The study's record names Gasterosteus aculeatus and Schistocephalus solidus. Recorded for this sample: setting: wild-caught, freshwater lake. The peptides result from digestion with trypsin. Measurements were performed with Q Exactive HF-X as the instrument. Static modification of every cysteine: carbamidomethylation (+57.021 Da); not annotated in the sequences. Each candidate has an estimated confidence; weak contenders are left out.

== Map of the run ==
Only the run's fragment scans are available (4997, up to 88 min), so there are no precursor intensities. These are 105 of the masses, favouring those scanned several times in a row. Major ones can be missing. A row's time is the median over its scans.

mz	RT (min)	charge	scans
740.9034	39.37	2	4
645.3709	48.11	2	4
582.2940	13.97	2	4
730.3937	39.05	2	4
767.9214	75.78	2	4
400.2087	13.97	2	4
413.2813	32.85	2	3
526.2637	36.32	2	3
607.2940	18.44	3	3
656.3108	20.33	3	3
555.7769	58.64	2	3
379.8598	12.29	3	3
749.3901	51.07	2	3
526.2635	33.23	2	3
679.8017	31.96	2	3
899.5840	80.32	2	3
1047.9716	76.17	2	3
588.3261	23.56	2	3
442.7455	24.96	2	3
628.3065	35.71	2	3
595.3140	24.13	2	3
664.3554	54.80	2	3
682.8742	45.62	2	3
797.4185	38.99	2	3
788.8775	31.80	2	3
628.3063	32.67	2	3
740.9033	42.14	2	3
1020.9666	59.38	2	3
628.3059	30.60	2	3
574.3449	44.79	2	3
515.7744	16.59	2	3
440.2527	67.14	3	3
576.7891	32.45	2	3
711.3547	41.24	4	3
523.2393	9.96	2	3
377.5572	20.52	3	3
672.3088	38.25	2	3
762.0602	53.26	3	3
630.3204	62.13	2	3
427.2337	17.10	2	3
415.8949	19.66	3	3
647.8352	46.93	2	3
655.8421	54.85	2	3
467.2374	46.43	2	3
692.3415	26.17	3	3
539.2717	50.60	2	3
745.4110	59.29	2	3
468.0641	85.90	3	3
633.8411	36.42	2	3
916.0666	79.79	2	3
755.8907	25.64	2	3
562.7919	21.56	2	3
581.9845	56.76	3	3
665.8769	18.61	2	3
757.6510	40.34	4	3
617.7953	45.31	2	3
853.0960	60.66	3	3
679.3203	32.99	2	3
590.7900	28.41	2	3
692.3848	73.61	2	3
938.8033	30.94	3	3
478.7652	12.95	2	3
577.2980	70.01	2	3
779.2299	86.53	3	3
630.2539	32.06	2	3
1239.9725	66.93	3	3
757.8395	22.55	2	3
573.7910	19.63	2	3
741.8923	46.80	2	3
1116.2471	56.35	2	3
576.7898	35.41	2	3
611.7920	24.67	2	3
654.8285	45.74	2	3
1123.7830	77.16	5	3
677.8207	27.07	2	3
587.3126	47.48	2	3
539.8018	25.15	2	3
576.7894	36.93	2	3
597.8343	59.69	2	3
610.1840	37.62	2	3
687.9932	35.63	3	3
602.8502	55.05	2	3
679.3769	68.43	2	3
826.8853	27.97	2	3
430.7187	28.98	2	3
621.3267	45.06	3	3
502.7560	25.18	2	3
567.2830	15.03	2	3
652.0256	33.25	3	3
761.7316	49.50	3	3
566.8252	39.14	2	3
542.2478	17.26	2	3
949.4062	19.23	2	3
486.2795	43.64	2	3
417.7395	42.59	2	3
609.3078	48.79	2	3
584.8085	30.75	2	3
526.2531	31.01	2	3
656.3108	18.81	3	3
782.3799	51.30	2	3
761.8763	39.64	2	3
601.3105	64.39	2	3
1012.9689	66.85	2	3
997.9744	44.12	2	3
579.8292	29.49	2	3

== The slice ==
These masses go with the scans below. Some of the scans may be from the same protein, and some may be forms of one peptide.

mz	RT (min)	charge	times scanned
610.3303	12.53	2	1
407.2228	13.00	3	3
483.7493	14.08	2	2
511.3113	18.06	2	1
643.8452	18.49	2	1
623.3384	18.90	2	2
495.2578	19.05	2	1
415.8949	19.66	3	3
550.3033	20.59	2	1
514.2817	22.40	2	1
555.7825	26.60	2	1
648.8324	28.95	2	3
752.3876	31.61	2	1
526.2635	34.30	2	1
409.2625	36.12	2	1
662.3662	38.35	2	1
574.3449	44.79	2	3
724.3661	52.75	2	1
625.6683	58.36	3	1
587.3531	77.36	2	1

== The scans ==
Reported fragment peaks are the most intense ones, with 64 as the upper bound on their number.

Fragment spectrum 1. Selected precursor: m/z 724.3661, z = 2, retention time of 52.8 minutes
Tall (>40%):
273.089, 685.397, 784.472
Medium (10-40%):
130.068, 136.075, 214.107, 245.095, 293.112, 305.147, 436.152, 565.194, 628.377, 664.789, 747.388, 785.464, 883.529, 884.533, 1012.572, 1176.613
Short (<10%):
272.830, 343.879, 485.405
Match: (+26)-MDYEVVGPAALTR (confidence 85%); else none of these (confidence 15%)
Peak assignments: 130.068 (a(1)); 136.075 (immonium Y); 245.095 (a(2)); 273.089 (b(2)); 293.112 (int(YE)); 436.152 (b(3)); 565.194 (b(4)); 628.377 (y(6)); 685.397 (y(7)); 784.472 (y(8)); 883.529 (y(9)); 1012.572 (y(10))

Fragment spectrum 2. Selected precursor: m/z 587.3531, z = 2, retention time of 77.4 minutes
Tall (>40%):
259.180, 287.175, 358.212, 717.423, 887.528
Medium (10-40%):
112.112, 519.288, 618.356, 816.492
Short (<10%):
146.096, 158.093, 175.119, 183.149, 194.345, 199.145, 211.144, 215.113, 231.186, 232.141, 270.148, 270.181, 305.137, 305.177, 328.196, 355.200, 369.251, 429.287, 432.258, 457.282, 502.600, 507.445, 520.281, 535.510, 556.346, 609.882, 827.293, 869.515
Match: (+26)-FLAVVVSSLGR (confidence 70%); else none of these (confidence 30%)
Peak assignments: 146.096 (a(1)); 158.093 (y(1)-NH3); 175.119 (y(1)); 199.145 (int(VV)); 215.113 (y(2)-NH3); 232.141 (y(2)); 259.180 (a(2)); 270.181 (int(AVV)); 287.175 (b(2)); 328.196 (y(3)-NH3); 358.212 (b(3)); 369.251 (int(AVVV)); 429.287 (a(4)); 432.258 (y(4)); 457.282 (b(4)); 519.288 (y(5)); 556.346 (b(5)); 618.356 (y(6)); 717.423 (y(7)); 816.492 (y(8)); 869.515 (y(9)-H2O); 887.528 (y(9))

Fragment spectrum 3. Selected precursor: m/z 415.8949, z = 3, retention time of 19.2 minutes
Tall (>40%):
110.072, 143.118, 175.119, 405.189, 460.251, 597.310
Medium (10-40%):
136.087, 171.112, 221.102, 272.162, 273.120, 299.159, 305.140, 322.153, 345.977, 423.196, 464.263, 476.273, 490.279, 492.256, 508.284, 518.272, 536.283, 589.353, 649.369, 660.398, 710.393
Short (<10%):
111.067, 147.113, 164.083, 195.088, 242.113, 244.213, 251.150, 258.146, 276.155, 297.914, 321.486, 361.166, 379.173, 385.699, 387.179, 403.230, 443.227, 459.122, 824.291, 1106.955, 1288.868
Match: (+26)-HGTTILHGLDR (confidence 85%); else none of these (confidence 15%)
Peak assignments: 110.072 (immonium H); 136.087 (a(1)); 143.118 (int(GL-CO)); 164.083 (b(1)); 171.112 (int(GL)); 175.119 (y(1)); 195.088 (int(HG)); 221.102 (b(2)); 251.150 (int(LH)); 273.120 (y(2)-NH3); 299.159 (y(5)^2+); 322.153 (b(3)); 403.230 (y(3)); 405.189 (b(4)-H2O); 423.196 (b(4)); 443.227 (y(4)-NH3); 460.251 (y(4)); 518.272 (b(5)-H2O); 536.283 (b(5)); 597.310 (y(5)); 649.369 (b(6)); 710.393 (y(6))

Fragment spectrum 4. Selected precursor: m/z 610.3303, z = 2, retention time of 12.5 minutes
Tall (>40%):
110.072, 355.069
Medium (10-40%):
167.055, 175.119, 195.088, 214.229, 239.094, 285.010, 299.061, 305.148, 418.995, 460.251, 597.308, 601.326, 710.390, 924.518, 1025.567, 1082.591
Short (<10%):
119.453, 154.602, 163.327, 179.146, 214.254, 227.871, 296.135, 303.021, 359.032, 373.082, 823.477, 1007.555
Against scan 3, the neutral mass is about 26.02 Da lighter. Recurring here: that scan's y(1), y(4), y(5) and y(6). Moved by the same mass: scan 3's b(2) to 195.088, b(3) to 296.135.
Match: HGTTILHGLDR (confidence 99%)
Peak assignments: 110.072 (immonium H); 175.119 (y(1)); 195.088 (b(2)); 296.135 (b(3)); 460.251 (y(4)); 597.308 (y(5)); 601.326 (precursor-H2O^2+); 710.390 (y(6)); 823.477 (y(7)); 924.518 (y(8)); 1007.555 (y(9)-H2O); 1025.567 (y(9)); 1082.591 (y(10))

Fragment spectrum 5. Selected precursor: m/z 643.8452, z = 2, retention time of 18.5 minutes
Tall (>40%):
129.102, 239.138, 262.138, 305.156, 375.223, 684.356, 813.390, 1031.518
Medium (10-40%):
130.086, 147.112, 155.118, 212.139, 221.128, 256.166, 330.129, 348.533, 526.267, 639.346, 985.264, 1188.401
Match: (+26)-TKEEAVEVLDK (confidence 65%); else none of these (confidence 35%)
Peak assignments: 129.102 (y(1)-H2O); 130.086 (y(1)-NH3); 147.112 (y(1)); 239.138 (b(2)-NH3); 256.166 (b(2)); 262.138 (y(2)); 330.129 (int(EEA)); 375.223 (y(3)); 684.356 (b(6)); 813.390 (b(7)); 1031.518 (y(9))

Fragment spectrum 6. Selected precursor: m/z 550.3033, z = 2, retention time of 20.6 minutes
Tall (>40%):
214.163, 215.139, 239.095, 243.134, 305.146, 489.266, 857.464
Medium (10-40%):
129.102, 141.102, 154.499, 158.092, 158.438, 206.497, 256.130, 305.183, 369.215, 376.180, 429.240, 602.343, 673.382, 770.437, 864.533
Match: LESPALINDK (confidence 99%)
Peak assignments: 129.102 (y(1)-H2O); 215.139 (a(2)); 243.134 (b(2)); 256.130 (int(SPA)); 376.180 (y(3)); 429.240 (y(8)^2+); 489.266 (y(4)); 602.343 (y(5)); 673.382 (y(6)); 770.437 (y(7)); 857.464 (y(8))

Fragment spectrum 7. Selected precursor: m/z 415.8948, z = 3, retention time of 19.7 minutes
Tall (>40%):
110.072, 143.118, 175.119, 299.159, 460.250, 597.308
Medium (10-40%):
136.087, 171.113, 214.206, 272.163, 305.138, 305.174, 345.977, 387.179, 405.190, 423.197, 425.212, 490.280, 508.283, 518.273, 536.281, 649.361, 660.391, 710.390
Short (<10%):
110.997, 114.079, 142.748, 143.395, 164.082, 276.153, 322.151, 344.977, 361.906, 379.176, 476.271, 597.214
The same precursor as scan 3. The peaks in common include scan 3's b(4), b(5), b(6), y(1), y(4), y(5), y(5)^2+ and y(6).
Match: (+26)-HGTTILHGLDR (confidence 90%)
Peak assignments: 110.072 (immonium H); 136.087 (a(1)); 143.118 (int(GL-CO)); 164.082 (b(1)); 171.113 (int(GL)); 175.119 (y(1)); 299.159 (y(5)^2+); 322.151 (b(3)); 405.190 (b(4)-H2O); 423.197 (b(4)); 460.250 (y(4)); 508.283 (a(5)); 518.273 (b(5)-H2O); 536.281 (b(5)); 597.308 (y(5)); 649.361 (b(6)); 710.390 (y(6))

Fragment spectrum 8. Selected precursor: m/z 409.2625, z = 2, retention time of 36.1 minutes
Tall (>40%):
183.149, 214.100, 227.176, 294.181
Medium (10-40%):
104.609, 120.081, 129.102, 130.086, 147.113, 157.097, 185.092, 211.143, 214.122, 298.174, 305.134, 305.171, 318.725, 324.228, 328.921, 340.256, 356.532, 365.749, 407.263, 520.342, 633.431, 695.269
Match: SPLLIFK (confidence 99%)
Peak assignments: 120.081 (immonium F); 129.102 (y(1)-H2O); 130.086 (y(1)-NH3); 147.113 (y(1)); 157.097 (a(2)); 183.149 (int(PL-CO)); 185.092 (b(2)); 211.143 (int(PL)); 227.176 (int(LL)); 294.181 (y(2)); 298.174 (b(3)); 324.228 (int(PLL)); 340.256 (int(LLI)); 365.749 (y(6)^2+); 407.263 (y(3)); 520.342 (y(4)); 633.431 (y(5))

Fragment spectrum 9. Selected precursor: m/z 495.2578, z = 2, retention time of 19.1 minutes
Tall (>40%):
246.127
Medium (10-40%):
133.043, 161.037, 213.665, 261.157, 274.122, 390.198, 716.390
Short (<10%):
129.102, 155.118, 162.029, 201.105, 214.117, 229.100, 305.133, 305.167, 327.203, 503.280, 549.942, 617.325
Match: CIVNLEGGK (confidence 99%)
Peak assignments: 129.102 (y(1)-H2O); 133.043 (a(1)); 214.117 (int(VN)); 246.127 (a(2)); 261.157 (y(3)); 274.122 (b(2)); 327.203 (int(IVN)); 390.198 (y(4)); 503.280 (y(5)); 617.325 (y(6)); 716.390 (y(7))

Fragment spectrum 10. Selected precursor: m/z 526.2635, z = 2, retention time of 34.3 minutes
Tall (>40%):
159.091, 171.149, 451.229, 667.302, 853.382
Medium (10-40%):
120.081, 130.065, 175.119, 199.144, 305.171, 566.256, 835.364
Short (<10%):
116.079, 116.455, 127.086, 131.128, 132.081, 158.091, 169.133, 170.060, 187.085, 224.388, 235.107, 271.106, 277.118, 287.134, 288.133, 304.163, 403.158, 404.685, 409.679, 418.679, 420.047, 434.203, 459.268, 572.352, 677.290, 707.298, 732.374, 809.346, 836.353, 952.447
Match: VVWTDFER (confidence 99%)
Peak assignments: 120.081 (immonium F); 158.091 (y(1)-NH3); 159.091 (immonium W); 171.149 (a(2)); 175.119 (y(1)); 199.144 (b(2)); 277.118 (int(FE)); 287.134 (y(2)-NH3); 288.133 (int(WT)); 304.163 (y(2)); 403.158 (int(WTD)); 418.679 (y(6)-NH3^2+); 434.203 (y(3)-NH3); 451.229 (y(3)); 566.256 (y(4)); 667.302 (y(5)); 835.364 (y(6)-H2O); 836.353 (y(6)-NH3); 853.382 (y(6)); 952.447 (y(7))

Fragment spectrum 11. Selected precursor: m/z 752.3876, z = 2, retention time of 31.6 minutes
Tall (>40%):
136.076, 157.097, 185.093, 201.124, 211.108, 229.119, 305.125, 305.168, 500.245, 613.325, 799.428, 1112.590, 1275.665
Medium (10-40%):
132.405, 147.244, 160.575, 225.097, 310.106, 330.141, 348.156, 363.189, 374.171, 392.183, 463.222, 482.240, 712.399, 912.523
Match: (+26)-TTYAELSVLHSEK (confidence 85%); else none of these (confidence 15%)
Peak assignments: 136.076 (immonium Y); 201.124 (a(2)); 211.108 (b(2)-H2O); 225.097 (int(HS)); 229.119 (b(2)); 363.189 (y(3)); 374.171 (b(3)-H2O); 392.183 (b(3)); 463.222 (b(4)); 482.240 (y(4)-H2O); 500.245 (y(4)); 613.325 (y(5)); 712.399 (y(6)); 799.428 (y(7)); 912.523 (y(8)); 1112.590 (y(10)); 1275.665 (y(11))

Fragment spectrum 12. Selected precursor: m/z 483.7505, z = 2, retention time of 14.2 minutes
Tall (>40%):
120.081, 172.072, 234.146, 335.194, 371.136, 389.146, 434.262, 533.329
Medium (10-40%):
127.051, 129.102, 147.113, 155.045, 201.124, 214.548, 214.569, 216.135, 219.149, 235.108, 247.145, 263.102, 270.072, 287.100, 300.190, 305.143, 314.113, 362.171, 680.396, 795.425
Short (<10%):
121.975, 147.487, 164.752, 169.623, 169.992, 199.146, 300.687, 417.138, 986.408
Match: GNDFVVTSK (confidence 90%)
Peak assignments: 120.081 (immonium F); 129.102 (y(1)-H2O); 147.113 (y(1)); 155.045 (b(2)-NH3); 172.072 (b(2)); 199.146 (int(VV)); 201.124 (int(VT)); 216.135 (y(2)-H2O); 219.149 (int(FV-CO)); 234.146 (y(2)); 235.108 (int(DF-CO)); 247.145 (int(FV)); 263.102 (int(DF)); 270.072 (b(3)-NH3); 287.100 (b(3)); 300.190 (int(VVT)); 335.194 (y(3)); 362.171 (int(DFV)); 417.138 (b(4)-NH3); 434.262 (y(4)); 533.329 (y(5)); 680.396 (y(6)); 795.425 (y(7))

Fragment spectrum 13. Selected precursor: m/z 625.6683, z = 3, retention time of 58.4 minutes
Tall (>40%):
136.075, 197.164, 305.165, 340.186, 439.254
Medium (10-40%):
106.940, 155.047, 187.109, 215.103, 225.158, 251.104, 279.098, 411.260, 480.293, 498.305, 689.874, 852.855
Match: (+26)-VVDVVYDDYALVHTIK (confidence 40%); else none of these (confidence 60%)
Peak assignments: 136.075 (immonium Y); 187.109 (int(VD-CO)); 197.164 (a(2)); 215.103 (int(VD)); 225.158 (b(2)); 251.104 (int(YD-CO)); 279.098 (int(YD)); 340.186 (b(3)); 411.260 (a(4)); 439.254 (b(4)); 480.293 (y(4)-H2O); 498.305 (y(4))

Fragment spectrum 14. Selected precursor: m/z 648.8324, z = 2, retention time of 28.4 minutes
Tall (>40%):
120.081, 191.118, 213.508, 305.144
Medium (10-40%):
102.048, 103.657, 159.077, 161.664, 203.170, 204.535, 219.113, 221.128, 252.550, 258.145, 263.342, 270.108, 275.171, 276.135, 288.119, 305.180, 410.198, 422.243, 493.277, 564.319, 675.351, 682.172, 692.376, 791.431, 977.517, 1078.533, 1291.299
Match: AFTGEVQAAFQK (confidence 99%)
Peak assignments: 120.081 (immonium F); 159.077 (int(TG)); 191.118 (a(2)); 219.113 (b(2)); 258.145 (y(2)-NH3); 270.108 (int(TGE-H2O)); 275.171 (y(2)); 276.135 (int(FQ)); 288.119 (int(TGE)); 422.243 (y(3)); 493.277 (y(4)); 564.319 (y(5)); 675.351 (y(6)-NH3); 692.376 (y(6)); 791.431 (y(7)); 977.517 (y(9)); 1078.533 (y(10))

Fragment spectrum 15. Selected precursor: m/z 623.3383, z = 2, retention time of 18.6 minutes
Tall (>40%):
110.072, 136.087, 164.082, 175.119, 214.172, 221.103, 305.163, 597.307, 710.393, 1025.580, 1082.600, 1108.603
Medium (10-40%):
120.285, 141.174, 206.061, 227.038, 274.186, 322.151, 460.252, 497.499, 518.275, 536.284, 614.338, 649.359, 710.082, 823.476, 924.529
Same neutral mass as scan 7, in a different charge state. Recurring here: that scan's b(1), b(3), b(5), b(6), y(1), y(4), y(5) and y(6).
Match: (+26)-HGTTILHGLDR (confidence 90%)
Peak assignments: 110.072 (immonium H); 136.087 (a(1)); 164.082 (b(1)); 175.119 (y(1)); 221.103 (b(2)); 322.151 (b(3)); 460.252 (y(4)); 518.275 (b(5)-H2O); 536.284 (b(5)); 597.307 (y(5)); 614.338 (precursor-H2O^2+); 649.359 (b(6)); 710.393 (y(6)); 823.476 (y(7)); 924.529 (y(8)); 1025.580 (y(9)); 1082.600 (y(10))

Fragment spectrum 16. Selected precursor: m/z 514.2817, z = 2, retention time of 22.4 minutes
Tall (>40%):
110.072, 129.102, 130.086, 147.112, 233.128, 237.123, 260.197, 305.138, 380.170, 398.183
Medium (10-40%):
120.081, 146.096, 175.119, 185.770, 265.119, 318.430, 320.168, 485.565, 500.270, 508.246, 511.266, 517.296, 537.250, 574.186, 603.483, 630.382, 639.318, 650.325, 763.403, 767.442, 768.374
Match: (+26)-FSHIQELK (confidence 85%); else none of these (confidence 15%)
Peak assignments: 110.072 (immonium H); 120.081 (immonium F); 129.102 (y(1)-H2O); 130.086 (y(1)-NH3); 146.096 (a(1)); 147.112 (y(1)); 233.128 (a(2)); 260.197 (y(2)); 320.168 (b(5)^2+); 380.170 (b(3)-H2O); 398.183 (b(3)); 500.270 (y(4)-NH3); 511.266 (b(4)); 517.296 (y(4)); 630.382 (y(5)); 639.318 (b(5)); 767.442 (y(6)); 768.374 (b(6))

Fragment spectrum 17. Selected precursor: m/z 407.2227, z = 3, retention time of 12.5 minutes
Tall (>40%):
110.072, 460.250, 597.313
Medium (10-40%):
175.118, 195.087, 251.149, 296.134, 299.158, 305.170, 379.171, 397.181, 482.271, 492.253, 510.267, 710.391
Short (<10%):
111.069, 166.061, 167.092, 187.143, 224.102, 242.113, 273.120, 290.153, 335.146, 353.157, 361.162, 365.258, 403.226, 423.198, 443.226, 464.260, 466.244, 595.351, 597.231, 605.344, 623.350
The same neutral mass as scan 4, at another charge and at about the same time. Recurring here: that scan's b(2), b(3), y(1), y(4), y(5) and y(6).
Match: HGTTILHGLDR (confidence 99%)
Peak assignments: 110.072 (immonium H); 167.092 (a(2)); 175.118 (y(1)); 195.087 (b(2)); 251.149 (int(LH)); 273.120 (y(2)-NH3); 290.153 (y(5)-H2O^2+); 296.134 (b(3)); 299.158 (y(5)^2+); 379.171 (b(4)-H2O); 397.181 (b(4)); 403.226 (y(3)); 423.198 (int(HGLD)); 443.226 (y(4)-NH3); 460.250 (y(4)); 482.271 (a(5)); 492.253 (b(5)-H2O); 510.267 (b(5)); 595.351 (a(6)); 597.313 (y(5)); 605.344 (b(6)-H2O); 623.350 (b(6)); 710.391 (y(6))

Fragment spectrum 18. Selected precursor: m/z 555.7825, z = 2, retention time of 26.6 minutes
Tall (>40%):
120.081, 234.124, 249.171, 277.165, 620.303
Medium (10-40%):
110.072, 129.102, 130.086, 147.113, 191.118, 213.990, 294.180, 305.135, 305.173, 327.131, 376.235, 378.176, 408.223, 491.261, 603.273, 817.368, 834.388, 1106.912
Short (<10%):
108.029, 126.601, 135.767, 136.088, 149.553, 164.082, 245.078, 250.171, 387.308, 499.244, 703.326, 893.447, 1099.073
Match: (+26)-LHVDPDNFK (confidence 85%); else none of these (confidence 15%)
Peak assignments: 110.072 (immonium H); 120.081 (immonium F); 129.102 (y(1)-H2O); 130.086 (y(1)-NH3); 147.113 (y(1)); 249.171 (a(2)); 277.165 (b(2)); 294.180 (y(2)); 327.131 (int(PDN)); 376.235 (b(3)); 408.223 (y(3)); 491.261 (b(4)); 603.273 (y(5)-NH3); 620.303 (y(5)); 817.368 (b(7)); 834.388 (y(7))

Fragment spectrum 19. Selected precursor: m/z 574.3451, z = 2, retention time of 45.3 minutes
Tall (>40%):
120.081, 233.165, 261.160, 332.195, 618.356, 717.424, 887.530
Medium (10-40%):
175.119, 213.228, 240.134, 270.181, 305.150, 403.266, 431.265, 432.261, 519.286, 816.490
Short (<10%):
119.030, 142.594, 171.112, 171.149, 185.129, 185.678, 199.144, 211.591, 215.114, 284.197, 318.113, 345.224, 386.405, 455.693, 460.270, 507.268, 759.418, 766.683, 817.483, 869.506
Match: FLAVVVSSLGR (confidence 99%)
Peak assignments: 120.081 (immonium F); 171.112 (int(AV)); 171.149 (int(VV-CO)); 175.119 (y(1)); 185.129 (int(LA)); 199.144 (int(VV)); 215.114 (y(2)-NH3); 233.165 (a(2)); 261.160 (b(2)); 270.181 (int(AVV)); 284.197 (int(LAV)); 332.195 (b(3)); 345.224 (y(3)); 403.266 (a(4)); 431.265 (b(4)); 519.286 (y(5)); 618.356 (y(6)); 717.424 (y(7)); 816.490 (y(8)); 887.530 (y(9))

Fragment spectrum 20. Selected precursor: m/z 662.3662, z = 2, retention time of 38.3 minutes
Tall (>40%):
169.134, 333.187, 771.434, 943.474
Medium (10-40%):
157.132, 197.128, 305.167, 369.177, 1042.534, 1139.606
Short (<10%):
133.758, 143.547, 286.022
Match: AIPVGDPLLDGTR (confidence 90%)
Peak assignments: 157.132 (a(2)); 169.134 (int(PV-CO)); 197.128 (int(PV)); 333.187 (y(3)); 369.177 (int(PVGD)); 771.434 (y(7)); 943.474 (y(9)); 1042.534 (y(10)); 1139.606 (y(11))

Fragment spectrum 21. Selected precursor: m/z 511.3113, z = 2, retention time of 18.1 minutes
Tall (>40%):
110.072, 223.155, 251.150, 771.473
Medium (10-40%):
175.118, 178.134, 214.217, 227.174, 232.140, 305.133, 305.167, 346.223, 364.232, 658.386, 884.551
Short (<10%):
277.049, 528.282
Match: HIIILAEGR (confidence 98%)
Peak assignments: 110.072 (immonium H); 175.118 (y(1)); 223.155 (a(2)); 227.174 (int(II)); 232.140 (y(2)); 251.150 (b(2)); 346.223 (b(3)-H2O); 364.232 (b(3)); 528.282 (y(5)-NH3); 658.386 (y(6)); 771.473 (y(7)); 884.551 (y(8))

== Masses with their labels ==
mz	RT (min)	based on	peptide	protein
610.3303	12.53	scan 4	HGTTILHGLDR	Globin domain-containing protein (G3PL66)
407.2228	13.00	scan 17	HGTTILHGLDR	Globin domain-containing protein (G3PL66)
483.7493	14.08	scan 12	GNDFVVTSK	Fatty acid-binding protein, liver-type (G3PK97)
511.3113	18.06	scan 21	HIIILAEGR	adenosylhomocysteinase (G3NHJ8)
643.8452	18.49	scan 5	(+26)-TKEEAVEVLDK (uncertain)	Prostaglandin D2 synthase b, tandem duplicate 2 (G3ND27), if the peptide is right
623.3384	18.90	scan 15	(+26)-HGTTILHGLDR	Globin domain-containing protein (G3PL66)
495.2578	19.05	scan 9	CIVNLEGGK	Fatty acid-binding protein, liver-type (G3PK97)
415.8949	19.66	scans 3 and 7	(+26)-HGTTILHGLDR	Globin domain-containing protein (G3PL66)
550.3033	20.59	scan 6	LESPALINDK	Plasminogen (G3NR28)
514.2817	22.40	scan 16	(+26)-FSHIQELK	Fatty acid-binding protein, liver-type (G3PK97)
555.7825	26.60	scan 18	(+26)-LHVDPDNFK	Globin domain-containing protein (G3PL66)
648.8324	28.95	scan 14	AFTGEVQAAFQK	Globin domain-containing protein (G3PL66)
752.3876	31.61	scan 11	(+26)-TTYAELSVLHSEK	Globin domain-containing protein (G3PL66)
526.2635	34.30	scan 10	VVWTDFER	Globin domain-containing protein (G3PL66)
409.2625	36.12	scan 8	SPLLIFK	Aldehyde dehydrogenase domain-containing protein (G3NIL3)
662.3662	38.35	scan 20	AIPVGDPLLDGTR	Aldehyde dehydrogenase domain-containing protein (G3NIL3)
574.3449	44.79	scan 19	FLAVVVSSLGR	Globin domain-containing protein (G3PL66)
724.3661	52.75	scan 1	(+26)-MDYEVVGPAALTR	Globin domain-containing protein (G3PL66)
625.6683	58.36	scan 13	(+26)-VVDVVYDDYALVHTIK (only a guess)	Prostaglandin D2 synthase b, tandem duplicate 2 (G3ND27), if the peptide is right
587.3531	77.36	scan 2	(+26)-FLAVVVSSLGR (uncertain)	Globin domain-containing protein (G3PL66), if the peptide is right

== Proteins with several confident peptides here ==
- Scans 1, 3, 4, 7, 10, 11, 14, 15, 17, 18 and 19: 7 peptides of Globin domain-containing protein (G3PL66). These scans cover residues 2-9, 19-31, 64-74, 97-105, 122-133, 198-210 and 248-258 of its 261 residues. Scan 2 may belong here too.
- Scans 8 and 20: 2 peptides of Aldehyde dehydrogenase domain-containing protein (G3NIL3). These scans cover residues 326-332 and 381-393 of its 561 residues.
- Scans 9, 12 and 16: 3 peptides of Fatty acid-binding protein, liver-type (G3PK97). These scans cover residues 45-53, 81-89 and 97-104 of its 126 residues.